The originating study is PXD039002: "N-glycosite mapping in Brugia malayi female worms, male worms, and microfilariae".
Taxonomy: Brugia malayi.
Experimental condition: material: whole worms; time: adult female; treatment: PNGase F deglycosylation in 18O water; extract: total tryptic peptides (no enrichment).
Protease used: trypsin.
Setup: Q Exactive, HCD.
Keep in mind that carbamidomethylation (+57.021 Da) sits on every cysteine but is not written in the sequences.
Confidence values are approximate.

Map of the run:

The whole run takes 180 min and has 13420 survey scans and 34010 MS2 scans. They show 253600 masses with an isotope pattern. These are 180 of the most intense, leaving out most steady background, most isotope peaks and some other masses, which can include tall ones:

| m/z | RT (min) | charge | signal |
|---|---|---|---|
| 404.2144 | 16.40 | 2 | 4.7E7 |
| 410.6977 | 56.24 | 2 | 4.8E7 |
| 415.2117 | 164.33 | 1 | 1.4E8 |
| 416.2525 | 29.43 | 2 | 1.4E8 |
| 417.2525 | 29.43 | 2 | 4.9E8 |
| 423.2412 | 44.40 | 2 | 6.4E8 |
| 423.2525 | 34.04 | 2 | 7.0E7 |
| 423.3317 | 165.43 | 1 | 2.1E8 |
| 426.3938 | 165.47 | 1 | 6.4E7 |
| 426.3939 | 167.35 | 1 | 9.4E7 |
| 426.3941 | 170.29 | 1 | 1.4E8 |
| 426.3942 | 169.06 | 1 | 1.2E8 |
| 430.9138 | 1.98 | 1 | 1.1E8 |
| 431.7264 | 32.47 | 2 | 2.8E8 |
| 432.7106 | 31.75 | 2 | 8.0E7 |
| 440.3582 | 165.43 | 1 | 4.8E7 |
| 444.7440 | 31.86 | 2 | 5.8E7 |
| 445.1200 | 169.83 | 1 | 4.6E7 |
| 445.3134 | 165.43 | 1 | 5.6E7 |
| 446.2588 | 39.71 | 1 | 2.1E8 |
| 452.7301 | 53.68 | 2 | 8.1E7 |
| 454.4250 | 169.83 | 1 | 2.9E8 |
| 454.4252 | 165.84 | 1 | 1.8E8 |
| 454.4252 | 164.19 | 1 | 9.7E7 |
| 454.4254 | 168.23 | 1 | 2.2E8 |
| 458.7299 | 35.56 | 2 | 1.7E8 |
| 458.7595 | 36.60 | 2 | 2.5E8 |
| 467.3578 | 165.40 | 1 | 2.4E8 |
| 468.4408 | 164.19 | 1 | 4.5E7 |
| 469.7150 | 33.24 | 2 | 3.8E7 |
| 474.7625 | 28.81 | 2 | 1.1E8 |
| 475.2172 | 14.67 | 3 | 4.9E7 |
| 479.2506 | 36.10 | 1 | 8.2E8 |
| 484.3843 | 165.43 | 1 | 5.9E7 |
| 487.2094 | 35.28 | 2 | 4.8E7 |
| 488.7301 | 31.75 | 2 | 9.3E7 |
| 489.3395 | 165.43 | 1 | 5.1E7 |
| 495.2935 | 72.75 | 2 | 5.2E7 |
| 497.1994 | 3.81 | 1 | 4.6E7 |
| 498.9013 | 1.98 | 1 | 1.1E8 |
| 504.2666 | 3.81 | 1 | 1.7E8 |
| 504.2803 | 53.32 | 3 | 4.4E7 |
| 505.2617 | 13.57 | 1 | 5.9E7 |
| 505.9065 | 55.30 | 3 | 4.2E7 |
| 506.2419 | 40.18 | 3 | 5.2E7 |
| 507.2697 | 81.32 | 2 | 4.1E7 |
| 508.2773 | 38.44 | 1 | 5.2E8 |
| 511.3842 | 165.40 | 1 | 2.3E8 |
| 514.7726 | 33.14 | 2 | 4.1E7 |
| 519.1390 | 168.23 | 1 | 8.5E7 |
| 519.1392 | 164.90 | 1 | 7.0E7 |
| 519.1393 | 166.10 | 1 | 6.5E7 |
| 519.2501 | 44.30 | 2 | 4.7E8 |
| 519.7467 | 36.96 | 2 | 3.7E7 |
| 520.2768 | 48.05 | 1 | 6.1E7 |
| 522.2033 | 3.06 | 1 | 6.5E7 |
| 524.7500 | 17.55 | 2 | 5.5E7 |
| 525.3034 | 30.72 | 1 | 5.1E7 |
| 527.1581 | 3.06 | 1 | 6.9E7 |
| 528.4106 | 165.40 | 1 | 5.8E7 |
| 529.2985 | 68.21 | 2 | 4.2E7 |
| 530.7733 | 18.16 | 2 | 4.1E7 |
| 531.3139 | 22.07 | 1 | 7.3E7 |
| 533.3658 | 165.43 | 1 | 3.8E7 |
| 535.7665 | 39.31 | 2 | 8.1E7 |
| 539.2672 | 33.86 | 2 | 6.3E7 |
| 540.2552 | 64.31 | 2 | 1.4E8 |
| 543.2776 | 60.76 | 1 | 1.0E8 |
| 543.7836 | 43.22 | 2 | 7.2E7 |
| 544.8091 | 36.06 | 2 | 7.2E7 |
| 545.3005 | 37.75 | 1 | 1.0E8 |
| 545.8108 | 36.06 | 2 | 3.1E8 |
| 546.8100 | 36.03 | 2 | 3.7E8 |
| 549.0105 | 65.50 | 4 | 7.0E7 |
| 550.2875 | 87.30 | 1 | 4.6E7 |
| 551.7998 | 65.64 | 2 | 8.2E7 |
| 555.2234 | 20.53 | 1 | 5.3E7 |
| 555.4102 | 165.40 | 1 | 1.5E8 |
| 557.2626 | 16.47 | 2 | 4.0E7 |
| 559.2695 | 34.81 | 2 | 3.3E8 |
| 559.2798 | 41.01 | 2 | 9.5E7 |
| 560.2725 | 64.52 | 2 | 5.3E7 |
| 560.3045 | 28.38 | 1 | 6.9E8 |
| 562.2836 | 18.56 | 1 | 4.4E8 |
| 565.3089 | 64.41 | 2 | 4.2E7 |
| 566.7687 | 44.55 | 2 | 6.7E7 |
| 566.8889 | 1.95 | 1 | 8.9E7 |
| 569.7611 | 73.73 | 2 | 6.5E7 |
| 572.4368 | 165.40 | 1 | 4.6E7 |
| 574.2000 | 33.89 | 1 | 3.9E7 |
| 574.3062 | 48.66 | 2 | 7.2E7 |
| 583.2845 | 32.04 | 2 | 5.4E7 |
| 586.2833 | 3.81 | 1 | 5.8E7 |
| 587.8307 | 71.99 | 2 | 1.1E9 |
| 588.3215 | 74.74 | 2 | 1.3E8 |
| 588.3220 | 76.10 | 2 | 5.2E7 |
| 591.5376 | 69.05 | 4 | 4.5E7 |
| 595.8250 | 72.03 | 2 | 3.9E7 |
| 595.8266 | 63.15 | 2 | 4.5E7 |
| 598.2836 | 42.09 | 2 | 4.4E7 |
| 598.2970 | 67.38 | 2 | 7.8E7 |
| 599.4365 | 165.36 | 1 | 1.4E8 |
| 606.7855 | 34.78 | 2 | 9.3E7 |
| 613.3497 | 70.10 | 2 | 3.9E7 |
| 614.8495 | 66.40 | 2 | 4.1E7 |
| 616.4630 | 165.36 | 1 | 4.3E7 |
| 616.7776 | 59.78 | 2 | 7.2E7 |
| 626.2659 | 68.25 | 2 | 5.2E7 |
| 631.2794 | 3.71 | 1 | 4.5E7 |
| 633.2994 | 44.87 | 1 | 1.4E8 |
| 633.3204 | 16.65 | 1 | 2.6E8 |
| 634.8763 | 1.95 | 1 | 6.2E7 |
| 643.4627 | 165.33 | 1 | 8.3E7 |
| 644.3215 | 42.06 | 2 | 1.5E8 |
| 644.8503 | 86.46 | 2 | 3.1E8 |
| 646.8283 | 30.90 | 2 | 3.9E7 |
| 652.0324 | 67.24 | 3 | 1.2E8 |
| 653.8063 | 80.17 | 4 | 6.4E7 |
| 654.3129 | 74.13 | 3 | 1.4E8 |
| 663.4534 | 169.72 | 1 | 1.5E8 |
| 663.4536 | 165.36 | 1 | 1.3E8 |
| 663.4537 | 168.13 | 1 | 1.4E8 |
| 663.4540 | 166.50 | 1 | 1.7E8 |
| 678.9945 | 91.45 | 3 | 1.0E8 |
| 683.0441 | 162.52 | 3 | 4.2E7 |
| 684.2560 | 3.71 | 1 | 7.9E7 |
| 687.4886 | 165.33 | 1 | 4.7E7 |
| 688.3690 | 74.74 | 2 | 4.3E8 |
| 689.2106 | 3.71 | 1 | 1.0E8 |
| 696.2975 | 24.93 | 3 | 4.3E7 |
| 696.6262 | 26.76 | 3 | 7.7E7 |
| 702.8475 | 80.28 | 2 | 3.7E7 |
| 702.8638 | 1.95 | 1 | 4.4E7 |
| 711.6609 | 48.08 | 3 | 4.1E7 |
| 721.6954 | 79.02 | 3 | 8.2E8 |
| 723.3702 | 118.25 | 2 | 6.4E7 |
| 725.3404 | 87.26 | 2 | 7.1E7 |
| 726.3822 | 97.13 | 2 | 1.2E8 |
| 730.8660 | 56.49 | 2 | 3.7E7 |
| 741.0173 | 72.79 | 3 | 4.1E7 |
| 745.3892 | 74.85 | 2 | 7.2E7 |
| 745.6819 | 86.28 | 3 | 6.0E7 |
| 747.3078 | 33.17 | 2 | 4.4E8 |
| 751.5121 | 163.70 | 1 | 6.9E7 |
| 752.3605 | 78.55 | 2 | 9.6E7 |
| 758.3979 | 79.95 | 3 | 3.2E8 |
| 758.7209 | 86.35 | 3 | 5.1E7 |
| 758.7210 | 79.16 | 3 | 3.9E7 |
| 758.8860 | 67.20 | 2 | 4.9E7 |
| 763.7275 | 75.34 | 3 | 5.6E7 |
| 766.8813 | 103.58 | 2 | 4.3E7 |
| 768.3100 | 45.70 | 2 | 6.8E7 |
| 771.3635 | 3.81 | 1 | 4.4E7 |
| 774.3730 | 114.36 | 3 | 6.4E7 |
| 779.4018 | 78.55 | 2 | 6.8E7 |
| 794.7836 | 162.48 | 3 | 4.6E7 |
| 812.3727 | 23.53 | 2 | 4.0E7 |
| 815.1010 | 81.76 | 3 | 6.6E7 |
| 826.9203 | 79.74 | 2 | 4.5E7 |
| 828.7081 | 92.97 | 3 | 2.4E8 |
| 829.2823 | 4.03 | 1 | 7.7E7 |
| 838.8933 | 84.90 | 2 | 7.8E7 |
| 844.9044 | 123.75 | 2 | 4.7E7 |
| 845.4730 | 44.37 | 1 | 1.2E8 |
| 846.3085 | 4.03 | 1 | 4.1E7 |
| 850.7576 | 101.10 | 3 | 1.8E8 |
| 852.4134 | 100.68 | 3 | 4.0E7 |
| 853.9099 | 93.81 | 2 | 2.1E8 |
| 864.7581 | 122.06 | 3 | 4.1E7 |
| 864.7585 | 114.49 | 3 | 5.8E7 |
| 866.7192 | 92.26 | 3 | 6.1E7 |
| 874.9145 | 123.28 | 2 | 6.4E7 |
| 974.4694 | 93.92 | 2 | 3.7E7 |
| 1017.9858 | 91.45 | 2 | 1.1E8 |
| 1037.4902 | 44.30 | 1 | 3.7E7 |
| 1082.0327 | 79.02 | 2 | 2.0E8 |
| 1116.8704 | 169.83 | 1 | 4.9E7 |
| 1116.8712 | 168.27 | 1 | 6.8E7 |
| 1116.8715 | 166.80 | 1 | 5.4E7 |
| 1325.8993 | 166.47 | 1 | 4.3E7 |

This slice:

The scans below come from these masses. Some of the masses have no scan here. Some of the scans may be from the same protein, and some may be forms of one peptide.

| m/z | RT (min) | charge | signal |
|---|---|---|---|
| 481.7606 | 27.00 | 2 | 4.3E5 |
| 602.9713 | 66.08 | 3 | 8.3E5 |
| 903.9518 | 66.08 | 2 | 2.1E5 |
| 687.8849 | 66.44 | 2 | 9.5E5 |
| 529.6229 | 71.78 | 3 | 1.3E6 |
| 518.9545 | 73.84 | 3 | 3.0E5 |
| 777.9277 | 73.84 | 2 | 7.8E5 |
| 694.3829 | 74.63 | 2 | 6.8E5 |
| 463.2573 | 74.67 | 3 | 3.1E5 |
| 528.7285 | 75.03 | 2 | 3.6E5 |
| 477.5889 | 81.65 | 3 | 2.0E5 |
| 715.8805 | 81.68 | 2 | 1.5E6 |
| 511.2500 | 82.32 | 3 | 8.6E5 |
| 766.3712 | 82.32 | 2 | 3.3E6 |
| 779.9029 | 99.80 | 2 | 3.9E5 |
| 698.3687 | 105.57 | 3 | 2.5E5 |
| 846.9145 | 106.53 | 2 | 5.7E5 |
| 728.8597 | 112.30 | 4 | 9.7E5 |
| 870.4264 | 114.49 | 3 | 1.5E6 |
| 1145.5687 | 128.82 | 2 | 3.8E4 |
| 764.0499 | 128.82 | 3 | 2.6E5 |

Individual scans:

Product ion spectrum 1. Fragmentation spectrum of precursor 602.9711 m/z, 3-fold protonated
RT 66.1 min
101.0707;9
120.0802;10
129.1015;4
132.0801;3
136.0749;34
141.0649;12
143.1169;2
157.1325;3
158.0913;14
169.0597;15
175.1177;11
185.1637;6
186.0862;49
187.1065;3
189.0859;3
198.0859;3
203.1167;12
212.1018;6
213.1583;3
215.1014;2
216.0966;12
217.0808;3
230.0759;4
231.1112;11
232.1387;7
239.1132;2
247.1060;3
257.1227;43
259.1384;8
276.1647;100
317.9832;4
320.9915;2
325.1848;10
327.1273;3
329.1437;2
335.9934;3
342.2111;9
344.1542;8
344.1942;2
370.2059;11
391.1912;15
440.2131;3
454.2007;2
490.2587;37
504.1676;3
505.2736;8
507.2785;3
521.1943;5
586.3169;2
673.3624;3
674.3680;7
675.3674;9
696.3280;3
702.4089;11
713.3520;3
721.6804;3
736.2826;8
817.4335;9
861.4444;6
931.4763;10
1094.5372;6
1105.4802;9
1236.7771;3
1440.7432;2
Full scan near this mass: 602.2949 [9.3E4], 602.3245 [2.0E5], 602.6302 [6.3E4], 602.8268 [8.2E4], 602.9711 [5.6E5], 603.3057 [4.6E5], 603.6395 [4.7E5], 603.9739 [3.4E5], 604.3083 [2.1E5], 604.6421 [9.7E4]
Suggested sequence: ANAISQQYNDVIVDTR (prob. 99%)
Source protein: Bm6990 (Bm6990, A0A1U7F3R9)
Ion assignments:
m/z 276.1647: y2
m/z 186.0862: b2
m/z 257.1227: b3
m/z 490.2587: y4
m/z 136.0749: immonium Y
m/z 391.1912: y3
m/z 169.0597: b2-NH3
m/z 158.0913: a2
m/z 216.0966: SQ internal
m/z 702.4089: y6
m/z 175.1177: y1
m/z 370.2059: b4
m/z 931.4763: y8
m/z 817.4335: y7
m/z 342.2111: a4
m/z 1105.4802: b10
m/z 101.0707: immonium Q
m/z 344.1542: SQQ internal
m/z 259.1384: y2-NH3
m/z 185.1637: VI-CO internal
m/z 1094.5372: y9
m/z 521.1943: QYND internal
m/z 230.0759: ND internal
m/z 189.0859: DT-CO internal
m/z 187.1065: DV-CO internal
m/z 713.3520: b7
m/z 440.2131: b5-NH3
m/z 198.0859: SQ-H2O internal
m/z 696.3280: b7-NH3
m/z 217.0808: DT internal
m/z 213.1583: VI internal
m/z 215.1014: DV internal
m/z 329.1437: NDV internal
m/z 586.3169: y5-NH3
m/z 239.1132: b3-H2O

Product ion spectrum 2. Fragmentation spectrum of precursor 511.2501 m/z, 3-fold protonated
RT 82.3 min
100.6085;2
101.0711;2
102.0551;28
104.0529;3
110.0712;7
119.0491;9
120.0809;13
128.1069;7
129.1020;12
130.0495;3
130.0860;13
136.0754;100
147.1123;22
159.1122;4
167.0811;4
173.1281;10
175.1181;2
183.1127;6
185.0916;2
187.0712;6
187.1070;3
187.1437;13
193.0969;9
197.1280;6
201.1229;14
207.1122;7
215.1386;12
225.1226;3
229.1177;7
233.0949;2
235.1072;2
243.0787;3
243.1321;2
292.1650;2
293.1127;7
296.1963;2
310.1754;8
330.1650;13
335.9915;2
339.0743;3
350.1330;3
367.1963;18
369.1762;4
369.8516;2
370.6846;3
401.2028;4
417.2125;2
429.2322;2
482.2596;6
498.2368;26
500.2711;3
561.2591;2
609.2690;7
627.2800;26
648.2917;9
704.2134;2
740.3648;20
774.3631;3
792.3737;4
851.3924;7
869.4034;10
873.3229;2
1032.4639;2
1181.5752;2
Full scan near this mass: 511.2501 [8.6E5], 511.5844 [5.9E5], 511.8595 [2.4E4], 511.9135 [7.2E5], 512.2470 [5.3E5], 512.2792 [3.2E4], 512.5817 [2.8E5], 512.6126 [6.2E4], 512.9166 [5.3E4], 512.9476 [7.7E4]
Suggested sequence: VTLDAYELEMGYK (prob. 99%)
Source protein: Bm6990 (Bm6990, A0A1U7F3R9)
Ion assignments:
m/z 136.0754: immonium Y
m/z 102.0551: immonium E
m/z 627.2800: y5
m/z 498.2368: y4
m/z 147.1123: y1
m/z 740.3648: y6
m/z 367.1963: y3
m/z 201.1229: b2
m/z 187.1437: TL-CO internal
m/z 130.0860: y1-NH3
m/z 330.1650: TLD internal
m/z 215.1386: TL internal
m/z 129.1020: y1-H2O
m/z 869.4034: y7
m/z 173.1281: a2
m/z 310.1754: y2
m/z 851.3924: y7-H2O
m/z 609.2690: y5-H2O
m/z 207.1122: AY-CO internal
m/z 229.1177: LD internal
m/z 293.1127: YE internal
m/z 183.1127: b2-H2O
m/z 482.2596: b5-H2O
m/z 197.1280: TL-H2O internal
m/z 187.0712: DA internal
m/z 792.3737: b7
m/z 401.2028: TLDA internal
m/z 370.6846: y6^2
m/z 104.0529: immonium M
m/z 350.1330: DAY internal
m/z 774.3631: b7-H2O
m/z 500.2711: b5
m/z 225.1226: EL-H2O internal
m/z 235.1072: AY internal
m/z 429.2322: b4
m/z 296.1963: b3-H2O
m/z 1032.4639: y8
m/z 243.1321: EL internal
m/z 292.1650: y2-H2O

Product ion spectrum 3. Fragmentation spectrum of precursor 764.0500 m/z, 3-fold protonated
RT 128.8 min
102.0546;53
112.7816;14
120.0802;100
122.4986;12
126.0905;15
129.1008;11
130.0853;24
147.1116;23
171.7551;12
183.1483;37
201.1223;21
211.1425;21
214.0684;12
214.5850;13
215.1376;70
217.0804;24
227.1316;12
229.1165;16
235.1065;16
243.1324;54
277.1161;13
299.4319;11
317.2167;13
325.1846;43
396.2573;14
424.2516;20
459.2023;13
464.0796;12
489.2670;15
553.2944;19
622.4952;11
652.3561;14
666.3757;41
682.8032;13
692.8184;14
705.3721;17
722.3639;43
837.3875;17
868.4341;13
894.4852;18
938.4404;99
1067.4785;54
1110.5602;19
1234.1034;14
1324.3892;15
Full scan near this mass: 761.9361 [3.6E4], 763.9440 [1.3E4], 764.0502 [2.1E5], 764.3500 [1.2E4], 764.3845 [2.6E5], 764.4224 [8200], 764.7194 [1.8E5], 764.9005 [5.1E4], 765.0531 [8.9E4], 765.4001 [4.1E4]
Suggested sequence: LEPINVEVTDLETDFEEGLK (prob. 99%)
Source protein: Bm6990 (Bm6990, A0A1U7F3R9)
Ion assignments:
m/z 120.0802: immonium F
m/z 938.4404: y8
m/z 215.1376: a2
m/z 243.1324: b2
m/z 1067.4785: y9
m/z 102.0546: immonium E
m/z 722.3639: y6
m/z 325.1846: PIN internal
m/z 666.3757: b6
m/z 183.1483: PI-CO internal
m/z 217.0804: TD internal
m/z 130.0853: y1-NH3
m/z 147.1116: y1
m/z 211.1425: PI internal
m/z 201.1223: VT internal
m/z 424.2516: PINV internal
m/z 1110.5602: b10
m/z 553.2944: PINVE internal
m/z 894.4852: b8
m/z 837.3875: y7
m/z 229.1165: VE internal
m/z 652.3561: PINVEV internal
m/z 317.2167: y3
m/z 277.1161: FE internal
m/z 459.2023: TDLE internal
m/z 129.1008: y1-H2O

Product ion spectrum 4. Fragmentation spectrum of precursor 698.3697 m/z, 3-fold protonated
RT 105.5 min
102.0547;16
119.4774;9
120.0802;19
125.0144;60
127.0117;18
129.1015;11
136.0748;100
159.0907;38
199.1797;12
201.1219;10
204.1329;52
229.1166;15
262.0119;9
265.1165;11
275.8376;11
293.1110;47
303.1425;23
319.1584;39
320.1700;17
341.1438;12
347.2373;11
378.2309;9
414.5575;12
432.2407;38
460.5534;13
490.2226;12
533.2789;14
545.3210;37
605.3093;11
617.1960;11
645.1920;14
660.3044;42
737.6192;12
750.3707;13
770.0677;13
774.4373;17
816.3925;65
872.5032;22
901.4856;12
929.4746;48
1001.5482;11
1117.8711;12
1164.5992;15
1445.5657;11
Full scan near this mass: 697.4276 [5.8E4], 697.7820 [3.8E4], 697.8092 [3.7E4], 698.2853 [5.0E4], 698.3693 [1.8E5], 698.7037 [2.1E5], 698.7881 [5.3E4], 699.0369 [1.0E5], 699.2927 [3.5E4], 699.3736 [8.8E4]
Suggested sequence: YRPQDVGIYEVDILLDGK (prob. 99%)
Source protein: Bm6990 (Bm6990, A0A1U7F3R9)
Ion assignments:
m/z 136.0748: immonium Y
m/z 816.3925: b7
m/z 204.1329: y2
m/z 929.4746: b8
m/z 293.1110: YE internal
m/z 660.3044: b5
m/z 319.1584: y3
m/z 432.2407: y4
m/z 545.3210: y5
m/z 303.1425: b2-NH3
m/z 872.5032: y8
m/z 320.1700: b2
m/z 102.0547: immonium E
m/z 1164.5992: y10
m/z 229.1166: EV internal
m/z 341.1438: PQD internal
m/z 901.4856: a8
m/z 265.1165: YE-CO internal
m/z 1001.5482: y9
m/z 129.1015: y1-H2O
m/z 201.1219: EV-CO internal

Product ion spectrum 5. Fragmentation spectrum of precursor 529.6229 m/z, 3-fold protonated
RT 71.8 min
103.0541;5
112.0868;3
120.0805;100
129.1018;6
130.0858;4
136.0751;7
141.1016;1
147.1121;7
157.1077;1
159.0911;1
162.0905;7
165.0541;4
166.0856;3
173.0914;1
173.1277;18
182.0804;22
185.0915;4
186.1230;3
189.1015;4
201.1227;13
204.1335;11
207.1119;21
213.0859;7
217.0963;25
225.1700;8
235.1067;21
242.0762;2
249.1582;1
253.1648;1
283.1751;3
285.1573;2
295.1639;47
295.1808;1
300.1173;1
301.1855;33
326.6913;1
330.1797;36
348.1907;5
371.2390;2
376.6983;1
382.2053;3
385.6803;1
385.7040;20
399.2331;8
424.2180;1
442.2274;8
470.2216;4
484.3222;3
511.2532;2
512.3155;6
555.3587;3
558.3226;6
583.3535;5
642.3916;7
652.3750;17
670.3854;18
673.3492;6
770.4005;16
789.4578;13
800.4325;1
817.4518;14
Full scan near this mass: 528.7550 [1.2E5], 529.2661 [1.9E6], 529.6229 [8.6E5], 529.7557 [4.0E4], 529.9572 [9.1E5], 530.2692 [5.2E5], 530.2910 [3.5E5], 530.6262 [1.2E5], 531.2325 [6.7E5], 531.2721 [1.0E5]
Suggested sequence: RLELASFPDSGLPGK (prob. 99%)
Source protein: Bm6990 (Bm6990, A0A1U7F3R9)
Ion assignments:
m/z 120.0805: immonium F
m/z 301.1855: y3
m/z 217.0963: SF-H2O internal
m/z 207.1119: SF-CO internal
m/z 235.1067: SF internal
m/z 385.7040: y8^2
m/z 670.3854: b6
m/z 652.3750: b6-H2O
m/z 770.4005: y8
m/z 817.4518: b7
m/z 789.4578: a7
m/z 204.1335: y2
m/z 399.2331: b3
m/z 147.1121: y1
m/z 213.0859: PD internal
m/z 642.3916: a6
m/z 673.3492: y7
m/z 129.1018: y1-H2O
m/z 512.3155: b4
m/z 558.3226: y6
m/z 583.3535: b5
m/z 185.0915: PD-CO internal
m/z 470.2216: PDSGL internal
m/z 130.0858: y1-NH3
m/z 186.1230: y2-H2O
m/z 555.3587: a5
m/z 382.2053: b3-NH3
m/z 484.3222: a4
m/z 283.1751: b5-H2O^2
m/z 112.0868: immonium R-NH3
m/z 371.2390: a3
m/z 253.1648: b2-NH3
m/z 326.6913: b6-H2O^2
m/z 300.1173: PDS internal
m/z 800.4325: b7-NH3
m/z 376.6983: y8-H2O^2

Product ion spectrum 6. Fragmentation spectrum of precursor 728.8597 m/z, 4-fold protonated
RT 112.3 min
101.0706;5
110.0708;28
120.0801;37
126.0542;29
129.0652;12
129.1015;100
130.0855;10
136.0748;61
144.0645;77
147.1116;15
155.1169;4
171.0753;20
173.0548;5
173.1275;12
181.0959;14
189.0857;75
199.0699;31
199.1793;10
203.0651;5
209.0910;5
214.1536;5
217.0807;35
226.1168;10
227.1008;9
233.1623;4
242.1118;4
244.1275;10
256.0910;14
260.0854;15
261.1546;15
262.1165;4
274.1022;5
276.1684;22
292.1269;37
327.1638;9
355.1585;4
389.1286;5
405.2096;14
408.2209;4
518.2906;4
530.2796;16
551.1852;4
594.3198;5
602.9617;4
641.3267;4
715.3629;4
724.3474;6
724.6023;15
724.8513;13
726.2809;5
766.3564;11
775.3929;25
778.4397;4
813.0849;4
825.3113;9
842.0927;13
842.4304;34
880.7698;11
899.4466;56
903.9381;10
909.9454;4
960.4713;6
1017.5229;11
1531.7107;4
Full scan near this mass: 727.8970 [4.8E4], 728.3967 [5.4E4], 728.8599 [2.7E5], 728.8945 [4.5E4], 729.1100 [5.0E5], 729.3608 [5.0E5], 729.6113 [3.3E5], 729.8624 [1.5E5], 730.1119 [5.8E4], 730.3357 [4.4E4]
Suggested sequence: DTGDSLYQIIFKPEMDGSHAISVFNK (prob. 99%)
Source protein: Bm6990 (Bm6990, A0A1U7F3R9)
Ion assignments:
m/z 129.1015: y1-H2O
m/z 189.0857: a2
m/z 136.0748: immonium Y
m/z 899.4466: y24^3
m/z 292.1269: YQ internal
m/z 120.0801: immonium F
m/z 217.0807: b2
m/z 842.4304: y22^3 isotope
m/z 199.0699: b2-H2O
m/z 110.0708: immonium H
m/z 775.3929: y20^3
m/z 276.1684: FK internal
m/z 530.2796: y10^2
m/z 147.1116: y1
m/z 724.6023: precursor-NH3^4
m/z 261.1546: y2
m/z 260.0854: GDS internal
m/z 256.0910: b3-H2O
m/z 405.2096: LYQ internal
m/z 842.0927: y22^3
m/z 724.8513: precursor-NH3^4 isotope
m/z 766.3564: y14^2
m/z 244.1275: y2-NH3
m/z 903.9381: y16^2
m/z 130.0855: y1-NH3
m/z 227.1008: PE internal
m/z 960.4713: y17^2
m/z 724.3474: precursor-H2O^4
m/z 389.1286: b4
m/z 203.0651: DS internal
m/z 274.1022: b3
m/z 209.0910: PE-H2O internal
m/z 101.0706: immonium Q
m/z 594.3198: y5
m/z 173.0548: GD internal
m/z 602.9617: y16^3
m/z 262.1165: FN internal
m/z 778.4397: y7
m/z 813.0849: y21^3
m/z 408.2209: y3
m/z 1531.7107: y14
m/z 518.2906: LYQI internal

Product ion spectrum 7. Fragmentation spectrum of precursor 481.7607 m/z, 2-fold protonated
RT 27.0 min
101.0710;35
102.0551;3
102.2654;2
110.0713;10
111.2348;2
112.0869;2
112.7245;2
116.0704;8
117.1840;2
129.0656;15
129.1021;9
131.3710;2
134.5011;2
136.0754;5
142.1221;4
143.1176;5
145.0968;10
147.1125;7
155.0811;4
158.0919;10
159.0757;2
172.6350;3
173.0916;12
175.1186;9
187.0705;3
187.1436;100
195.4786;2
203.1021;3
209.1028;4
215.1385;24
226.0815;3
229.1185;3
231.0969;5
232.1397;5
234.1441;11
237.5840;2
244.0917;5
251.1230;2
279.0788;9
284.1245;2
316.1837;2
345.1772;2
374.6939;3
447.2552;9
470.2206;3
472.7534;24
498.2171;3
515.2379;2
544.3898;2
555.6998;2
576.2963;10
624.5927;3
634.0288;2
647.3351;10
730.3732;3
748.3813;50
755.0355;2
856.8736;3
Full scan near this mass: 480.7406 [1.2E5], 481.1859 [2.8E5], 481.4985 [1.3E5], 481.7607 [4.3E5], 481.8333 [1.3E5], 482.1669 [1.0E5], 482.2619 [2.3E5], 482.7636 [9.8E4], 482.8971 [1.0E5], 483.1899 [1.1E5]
Suggested sequence: TLTAENVSK (prob. 99%)
Source protein: Bm6990 (Bm6990, A0A1U7F3R9)
Ion assignments:
m/z 187.1436: a2
m/z 748.3813: y7
m/z 215.1385: b2
m/z 472.7534: precursor-H2O^2
m/z 173.0916: TA internal
m/z 234.1441: y2
m/z 576.2963: y5
m/z 647.3351: y6
m/z 145.0968: TA-CO internal
m/z 129.1021: y1-H2O
m/z 447.2552: y4
m/z 147.1125: y1
m/z 244.0917: EN internal
m/z 155.0811: TA-H2O internal
m/z 226.0815: EN-H2O internal
m/z 374.6939: y7^2
m/z 730.3732: y7-H2O
m/z 102.0551: immonium E
m/z 316.1837: b3

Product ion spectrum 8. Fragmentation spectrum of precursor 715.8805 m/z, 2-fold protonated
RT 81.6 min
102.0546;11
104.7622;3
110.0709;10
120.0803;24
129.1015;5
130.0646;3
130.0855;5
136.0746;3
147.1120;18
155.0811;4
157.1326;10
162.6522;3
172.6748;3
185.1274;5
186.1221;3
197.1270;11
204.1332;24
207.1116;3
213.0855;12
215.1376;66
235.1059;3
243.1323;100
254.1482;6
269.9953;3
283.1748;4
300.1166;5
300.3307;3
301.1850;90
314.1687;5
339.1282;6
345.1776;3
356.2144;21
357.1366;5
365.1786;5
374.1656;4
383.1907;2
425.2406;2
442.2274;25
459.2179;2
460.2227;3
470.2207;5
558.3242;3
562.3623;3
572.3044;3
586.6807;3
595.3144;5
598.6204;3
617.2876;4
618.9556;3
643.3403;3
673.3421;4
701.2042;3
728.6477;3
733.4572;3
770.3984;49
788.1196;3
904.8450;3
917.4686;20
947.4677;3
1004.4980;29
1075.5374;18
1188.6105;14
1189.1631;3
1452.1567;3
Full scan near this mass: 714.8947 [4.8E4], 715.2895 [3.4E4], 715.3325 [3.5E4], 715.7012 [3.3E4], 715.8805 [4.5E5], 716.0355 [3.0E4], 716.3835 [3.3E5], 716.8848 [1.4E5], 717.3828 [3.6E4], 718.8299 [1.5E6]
Compared with scan 5, this peptide measures about 156.10 Da lighter. The peaks in common include scan 5's y1, y2, y3, y6, y7 and y8. Shifted by that mass: that scan's b3 to 243.1323 (b2 here), b4 to 356.2144 (b3 here).
Suggested sequence: LELASFPDSGLPGK (prob. 99%)
Source protein: Bm6990 (Bm6990, A0A1U7F3R9)
Ion assignments:
m/z 243.1323: b2
m/z 301.1850: y3
m/z 215.1376: a2
m/z 770.3984: y8
m/z 1004.4980: y10
m/z 204.1332: y2
m/z 120.0803: immonium F
m/z 356.2144: b3
m/z 917.4686: y9
m/z 1075.5374: y11
m/z 147.1120: y1
m/z 1188.6105: y12
m/z 213.0855: PD internal
m/z 102.0546: immonium E
m/z 157.1326: LA-CO internal
m/z 185.1274: LA internal
m/z 470.2207: PDSGL internal
m/z 129.1015: y1-H2O
m/z 357.1366: PDSG internal
m/z 130.0855: y1-NH3
m/z 314.1687: ELA internal
m/z 300.1166: PDS internal
m/z 283.1748: y3-H2O
m/z 673.3421: y7
m/z 155.0811: PG internal
m/z 558.3242: y6
m/z 235.1059: SF internal
m/z 643.3403: b6-H2O
m/z 186.1221: y2-H2O
m/z 207.1116: SF-CO internal

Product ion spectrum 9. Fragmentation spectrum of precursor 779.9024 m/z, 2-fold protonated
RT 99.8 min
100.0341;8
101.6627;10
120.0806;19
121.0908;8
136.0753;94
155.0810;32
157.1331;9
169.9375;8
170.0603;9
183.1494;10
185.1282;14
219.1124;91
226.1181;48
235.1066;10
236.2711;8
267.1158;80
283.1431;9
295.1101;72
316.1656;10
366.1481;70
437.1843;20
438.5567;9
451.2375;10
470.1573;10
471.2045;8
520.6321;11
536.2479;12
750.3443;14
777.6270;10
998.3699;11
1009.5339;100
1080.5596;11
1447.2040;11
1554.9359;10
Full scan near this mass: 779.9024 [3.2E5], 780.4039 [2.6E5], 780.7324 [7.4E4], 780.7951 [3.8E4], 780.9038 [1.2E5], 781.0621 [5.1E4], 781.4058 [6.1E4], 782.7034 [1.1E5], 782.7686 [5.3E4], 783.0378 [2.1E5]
Suggested sequence: YMALAPGAYFVDIK (prob. 70%)
Source protein: Bm6990 (Bm6990, A0A1U7F3R9), if the peptide is right
Ion assignments:
m/z 1009.5339: y9
m/z 136.0753: immonium Y
m/z 267.1158: a2
m/z 295.1101: b2
m/z 366.1481: b3
m/z 226.1181: APG internal
m/z 155.0810: PG internal
m/z 120.0806: immonium F
m/z 185.1282: AL internal
m/z 536.2479: PGAYF internal
m/z 1080.5596: y10
m/z 235.1066: AY internal
m/z 157.1331: AL-CO internal

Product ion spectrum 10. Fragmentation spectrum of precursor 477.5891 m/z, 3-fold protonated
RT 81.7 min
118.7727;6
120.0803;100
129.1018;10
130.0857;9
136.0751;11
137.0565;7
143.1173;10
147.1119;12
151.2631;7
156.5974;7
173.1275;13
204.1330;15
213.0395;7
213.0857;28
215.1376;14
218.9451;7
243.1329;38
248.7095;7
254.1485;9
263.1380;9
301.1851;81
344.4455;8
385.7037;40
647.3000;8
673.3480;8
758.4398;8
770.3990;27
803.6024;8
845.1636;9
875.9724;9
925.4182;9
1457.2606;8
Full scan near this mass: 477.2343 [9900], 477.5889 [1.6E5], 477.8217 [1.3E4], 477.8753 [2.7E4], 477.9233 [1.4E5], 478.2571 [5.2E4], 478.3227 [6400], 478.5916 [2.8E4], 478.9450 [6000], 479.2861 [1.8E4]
The same neutral mass as scan 8, at another charge and at about the same time. Recurring here: that scan's b2, y1, y2, y3, y7 and y8.
Suggested sequence: LELASFPDSGLPGK (prob. 90%)
Source protein: Bm6990 (Bm6990, A0A1U7F3R9)
Ion assignments:
m/z 120.0803: immonium F
m/z 301.1851: y3
m/z 385.7037: y8^2
m/z 243.1329: b2
m/z 213.0857: PD internal
m/z 770.3990: y8
m/z 204.1330: y2
m/z 215.1376: a2
m/z 147.1119: y1
m/z 129.1018: y1-H2O
m/z 130.0857: y1-NH3
m/z 673.3480: y7

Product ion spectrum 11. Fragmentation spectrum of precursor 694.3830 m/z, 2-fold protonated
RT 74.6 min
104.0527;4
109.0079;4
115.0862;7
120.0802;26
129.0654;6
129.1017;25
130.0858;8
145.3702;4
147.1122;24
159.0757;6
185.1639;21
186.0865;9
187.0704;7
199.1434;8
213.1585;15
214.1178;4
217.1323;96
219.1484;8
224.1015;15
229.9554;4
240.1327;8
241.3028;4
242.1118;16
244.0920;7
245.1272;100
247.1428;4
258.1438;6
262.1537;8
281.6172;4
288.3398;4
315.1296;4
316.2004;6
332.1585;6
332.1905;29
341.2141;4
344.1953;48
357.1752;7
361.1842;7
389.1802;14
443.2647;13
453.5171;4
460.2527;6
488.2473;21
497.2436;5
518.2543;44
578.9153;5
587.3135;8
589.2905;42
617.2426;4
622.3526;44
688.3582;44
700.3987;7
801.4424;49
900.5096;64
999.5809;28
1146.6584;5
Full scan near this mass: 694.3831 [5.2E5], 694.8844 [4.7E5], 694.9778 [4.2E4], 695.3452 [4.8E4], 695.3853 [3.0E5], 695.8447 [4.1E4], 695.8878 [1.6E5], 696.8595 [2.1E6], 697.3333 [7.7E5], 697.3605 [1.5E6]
Suggested sequence: GSPFVVIVAGEGQK (prob. 99%)
Source protein: Bm6990 (Bm6990, A0A1U7F3R9)
Ion assignments:
m/z 245.1272: PF internal
m/z 217.1323: PF-CO internal
m/z 900.5096: y9
m/z 801.4424: y8
m/z 344.1953: PFV internal
m/z 518.2543: y5
m/z 622.3526: y12^2
m/z 688.3582: y7
m/z 589.2905: y6
m/z 332.1905: y3
m/z 999.5809: y10
m/z 120.0802: immonium F
m/z 129.1017: y1-H2O
m/z 147.1122: y1
m/z 488.2473: b5
m/z 185.1639: VI-CO internal
m/z 242.1118: b3
m/z 224.1015: b3-H2O
m/z 213.1585: VI internal
m/z 389.1802: b4
m/z 443.2647: PFVV internal
m/z 186.0865: GQ internal
m/z 587.3135: b6
m/z 219.1484: FV-CO internal
m/z 199.1434: VV internal
m/z 130.0858: y1-NH3
m/z 187.0704: GE internal
m/z 700.3987: b7
m/z 357.1752: VAGE internal
m/z 361.1842: a4
m/z 244.0920: GEG internal
m/z 460.2527: a5
m/z 258.1438: y2-NH3
m/z 129.0654: AG internal
m/z 332.1585: SPF internal
m/z 159.0757: GE-CO internal
m/z 247.1428: FV internal
m/z 341.2141: IVAG internal
m/z 315.1296: EGQ internal
m/z 214.1178: a3

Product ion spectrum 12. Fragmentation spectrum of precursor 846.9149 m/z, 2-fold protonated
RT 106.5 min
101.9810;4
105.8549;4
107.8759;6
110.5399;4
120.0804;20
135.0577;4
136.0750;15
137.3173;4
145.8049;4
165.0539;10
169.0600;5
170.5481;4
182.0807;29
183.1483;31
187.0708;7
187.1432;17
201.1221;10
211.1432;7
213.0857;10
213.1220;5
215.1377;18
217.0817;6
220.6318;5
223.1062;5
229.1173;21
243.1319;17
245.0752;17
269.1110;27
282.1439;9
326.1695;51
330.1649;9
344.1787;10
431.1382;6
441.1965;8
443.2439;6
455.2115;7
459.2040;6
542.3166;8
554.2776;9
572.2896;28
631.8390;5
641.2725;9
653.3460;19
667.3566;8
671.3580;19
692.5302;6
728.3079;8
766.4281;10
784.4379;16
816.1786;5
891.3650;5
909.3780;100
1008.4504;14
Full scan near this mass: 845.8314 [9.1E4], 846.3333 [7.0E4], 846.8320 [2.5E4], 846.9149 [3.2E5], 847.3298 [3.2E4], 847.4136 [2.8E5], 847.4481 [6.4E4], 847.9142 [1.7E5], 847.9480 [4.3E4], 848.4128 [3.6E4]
Suggested sequence: IETIDIVPIDEGESY (prob. 98%)
Source protein: Bm6990 (Bm6990, A0A1U7F3R9)
Ion assignments:
m/z 909.3780: y8
m/z 326.1695: b3-H2O
m/z 183.1483: PI-CO internal
m/z 182.0807: y1
m/z 572.2896: b5
m/z 269.1110: y2
m/z 229.1173: ID internal
m/z 215.1377: a2
m/z 245.0752: DE internal
m/z 243.1319: b2
m/z 784.4379: b7
m/z 136.0750: immonium Y
m/z 1008.4504: y9
m/z 201.1221: ID-CO internal
m/z 344.1787: b3
m/z 766.4281: b7-H2O
m/z 330.1649: TID internal
m/z 554.2776: b5-H2O
m/z 641.2725: PIDEGE internal
m/z 667.3566: b6-H2O
m/z 211.1432: PI internal
m/z 455.2115: PIDE internal
m/z 187.0708: EG internal
m/z 431.1382: DEGE internal
m/z 217.0817: ES internal
m/z 443.2439: TIDI internal
m/z 459.2040: ETID internal
m/z 891.3650: y8-H2O
m/z 169.0600: EG-H2O internal

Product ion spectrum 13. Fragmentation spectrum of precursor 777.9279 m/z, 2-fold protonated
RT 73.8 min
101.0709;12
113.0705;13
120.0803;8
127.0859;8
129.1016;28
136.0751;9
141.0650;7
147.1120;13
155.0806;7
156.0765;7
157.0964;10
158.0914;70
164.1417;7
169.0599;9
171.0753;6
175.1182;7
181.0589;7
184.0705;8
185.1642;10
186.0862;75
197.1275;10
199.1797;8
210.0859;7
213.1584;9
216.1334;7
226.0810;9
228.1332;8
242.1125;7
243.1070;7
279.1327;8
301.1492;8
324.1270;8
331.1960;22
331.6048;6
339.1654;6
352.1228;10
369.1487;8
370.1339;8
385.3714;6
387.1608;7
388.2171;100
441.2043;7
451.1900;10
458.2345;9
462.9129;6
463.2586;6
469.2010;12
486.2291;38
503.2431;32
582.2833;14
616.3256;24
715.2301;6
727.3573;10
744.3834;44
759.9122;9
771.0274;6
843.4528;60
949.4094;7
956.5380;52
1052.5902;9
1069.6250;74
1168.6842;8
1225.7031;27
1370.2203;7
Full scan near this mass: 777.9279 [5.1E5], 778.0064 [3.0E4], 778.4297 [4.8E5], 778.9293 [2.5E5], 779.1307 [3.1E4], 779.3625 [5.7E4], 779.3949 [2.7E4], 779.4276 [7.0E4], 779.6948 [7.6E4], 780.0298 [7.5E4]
Suggested sequence: NAGSGVLLVQIDGPSK (prob. 99%)
Source protein: Bm6990 (Bm6990, A0A1U7F3R9)
Ion assignments:
m/z 388.2171: y4
m/z 186.0862: b2
m/z 1069.6250: y10
m/z 158.0914: a2
m/z 843.4528: y8
m/z 956.5380: y9
m/z 744.3834: y7
m/z 486.2291: b6
m/z 503.2431: y5
m/z 129.1016: y1-H2O
m/z 1225.7031: y12
m/z 616.3256: y6
m/z 331.1960: y3
m/z 582.2833: b7-NH3
m/z 147.1120: y1
m/z 469.2010: b6-NH3
m/z 101.0709: immonium Q
m/z 185.1642: VL-CO internal
m/z 727.3573: y7-NH3
m/z 157.0964: GV internal
m/z 213.1584: VL internal
m/z 458.2345: a6
m/z 226.0810: b3-NH3
m/z 169.0599: b2-NH3
m/z 370.1339: b5-NH3
m/z 369.1487: b5-H2O
m/z 127.0859: GP-CO internal
m/z 301.1492: GSGV internal
m/z 1168.6842: y11
m/z 228.1332: VQ internal
m/z 155.0806: GP internal
m/z 242.1125: GPS internal
m/z 387.1608: b5
m/z 243.1070: b3
m/z 216.1334: y2-H2O

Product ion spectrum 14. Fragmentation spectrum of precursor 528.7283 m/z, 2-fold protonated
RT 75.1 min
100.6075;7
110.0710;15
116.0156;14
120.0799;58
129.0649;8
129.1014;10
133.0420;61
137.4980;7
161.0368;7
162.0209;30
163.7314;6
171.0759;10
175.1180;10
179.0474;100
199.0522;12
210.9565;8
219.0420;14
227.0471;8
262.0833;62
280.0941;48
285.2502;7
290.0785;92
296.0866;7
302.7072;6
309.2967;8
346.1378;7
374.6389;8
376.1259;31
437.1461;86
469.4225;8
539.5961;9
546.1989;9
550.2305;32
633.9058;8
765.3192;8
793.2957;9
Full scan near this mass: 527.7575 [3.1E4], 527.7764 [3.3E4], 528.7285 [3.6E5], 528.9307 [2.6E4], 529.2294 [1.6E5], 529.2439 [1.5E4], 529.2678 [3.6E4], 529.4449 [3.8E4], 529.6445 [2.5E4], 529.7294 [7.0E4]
Suggested sequence: CEFIINTC (prob. 99%)
Source protein: Bm6990 (Bm6990, A0A1U7F3R9)
Ion assignments:
m/z 179.0474: y1
m/z 290.0785: b2
m/z 437.1461: b3
m/z 262.0833: a2
m/z 133.0420: a1
m/z 120.0799: immonium F
m/z 280.0941: y2
m/z 550.2305: b4
m/z 376.1259: y3-H2O
m/z 161.0368: y1-H2O

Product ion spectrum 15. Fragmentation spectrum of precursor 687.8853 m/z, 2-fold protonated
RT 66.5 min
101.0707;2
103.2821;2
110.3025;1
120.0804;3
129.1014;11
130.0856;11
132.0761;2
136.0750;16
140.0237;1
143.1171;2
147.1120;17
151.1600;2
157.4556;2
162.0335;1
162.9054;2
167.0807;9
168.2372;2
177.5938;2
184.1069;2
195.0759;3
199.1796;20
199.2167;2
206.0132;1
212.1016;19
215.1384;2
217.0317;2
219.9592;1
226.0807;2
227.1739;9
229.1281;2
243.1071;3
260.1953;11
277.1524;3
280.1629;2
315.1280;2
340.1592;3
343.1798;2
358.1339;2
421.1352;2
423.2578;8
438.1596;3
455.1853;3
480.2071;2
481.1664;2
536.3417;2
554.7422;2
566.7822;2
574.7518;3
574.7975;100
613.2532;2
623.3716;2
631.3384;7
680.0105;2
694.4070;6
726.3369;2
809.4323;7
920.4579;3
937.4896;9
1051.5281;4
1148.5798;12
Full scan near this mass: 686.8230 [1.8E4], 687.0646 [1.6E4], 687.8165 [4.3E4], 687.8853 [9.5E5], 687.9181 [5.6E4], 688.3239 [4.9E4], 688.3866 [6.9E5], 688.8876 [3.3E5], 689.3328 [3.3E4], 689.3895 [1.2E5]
Suggested sequence: ILPNQDASIYLK (prob. 99%)
Source protein: Bm6990 (Bm6990, A0A1U7F3R9)
Ion assignments:
m/z 574.7975: y10^2
m/z 199.1796: a2
m/z 212.1016: PN internal
m/z 147.1120: y1
m/z 136.0750: immonium Y
m/z 1148.5798: y10
m/z 129.1014: y1-H2O
m/z 130.0856: y1-NH3
m/z 260.1953: y2
m/z 937.4896: y8
m/z 227.1739: b2
m/z 423.2578: y3
m/z 809.4323: y7
m/z 631.3384: y11^2
m/z 694.4070: y6
m/z 1051.5281: y9
m/z 277.1524: IY internal
m/z 243.1071: NQ internal
m/z 340.1592: PNQ internal
m/z 455.1853: PNQD internal
m/z 920.4579: y8-NH3
m/z 358.1339: NQD internal
m/z 184.1069: PN-CO internal
m/z 315.1280: QDA internal
m/z 536.3417: y4
m/z 623.3716: y5
m/z 613.2532: PNQDAS internal
m/z 101.0707: immonium Q

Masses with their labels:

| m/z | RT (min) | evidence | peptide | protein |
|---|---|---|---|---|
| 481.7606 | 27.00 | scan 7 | TLTAENVSK | Bm6990 (A0A1U7F3R9) |
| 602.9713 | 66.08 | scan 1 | ANAISQQYNDVIVDTR | Bm6990 (A0A1U7F3R9) |
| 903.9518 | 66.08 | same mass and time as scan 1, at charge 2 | ANAISQQYNDVIVDTR | Bm6990 (A0A1U7F3R9) |
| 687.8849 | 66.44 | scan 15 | ILPNQDASIYLK | Bm6990 (A0A1U7F3R9) |
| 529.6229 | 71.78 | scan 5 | RLELASFPDSGLPGK | Bm6990 (A0A1U7F3R9) |
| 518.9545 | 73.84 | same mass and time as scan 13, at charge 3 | NAGSGVLLVQIDGPSK | Bm6990 (A0A1U7F3R9) |
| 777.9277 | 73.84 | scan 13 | NAGSGVLLVQIDGPSK | Bm6990 (A0A1U7F3R9) |
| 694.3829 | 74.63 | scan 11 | GSPFVVIVAGEGQK | Bm6990 (A0A1U7F3R9) |
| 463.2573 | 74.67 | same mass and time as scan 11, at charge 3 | GSPFVVIVAGEGQK | Bm6990 (A0A1U7F3R9) |
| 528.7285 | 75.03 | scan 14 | CEFIINTC | Bm6990 (A0A1U7F3R9) |
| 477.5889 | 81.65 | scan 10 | LELASFPDSGLPGK | Bm6990 (A0A1U7F3R9) |
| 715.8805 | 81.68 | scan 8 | LELASFPDSGLPGK | Bm6990 (A0A1U7F3R9) |
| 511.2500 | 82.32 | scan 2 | VTLDAYELEMGYK | Bm6990 (A0A1U7F3R9) |
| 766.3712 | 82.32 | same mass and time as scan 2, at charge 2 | VTLDAYELEMGYK | Bm6990 (A0A1U7F3R9) |
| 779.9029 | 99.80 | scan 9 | YMALAPGAYFVDIK (uncertain) | Bm6990 (A0A1U7F3R9), if the peptide is right |
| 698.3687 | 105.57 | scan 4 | YRPQDVGIYEVDILLDGK | Bm6990 (A0A1U7F3R9) |
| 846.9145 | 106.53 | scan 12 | IETIDIVPIDEGESY | Bm6990 (A0A1U7F3R9) |
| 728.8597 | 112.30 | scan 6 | DTGDSLYQIIFKPEMDGSHAISVFNK | Bm6990 (A0A1U7F3R9) |
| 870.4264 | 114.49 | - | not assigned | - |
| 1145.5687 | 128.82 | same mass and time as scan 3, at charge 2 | LEPINVEVTDLETDFEEGLK | Bm6990 (A0A1U7F3R9) |
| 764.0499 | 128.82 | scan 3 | LEPINVEVTDLETDFEEGLK | Bm6990 (A0A1U7F3R9) |

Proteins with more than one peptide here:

- Scans 1, 2, 3, 4, 5, 6, 7, 8, 10, 11, 12, 13, 14 and 15: 13 peptides of Bm6990 (Bm6990, A0A1U7F3R9). These scans cover residues 41-60, 501-518, 575-583, 1489-1502, 1601-1616, 1699-1710, 1737-1762, 1879-1893, 1919-1933 and 1992-2028 of its 2187 residues. Scan 9 may belong here too.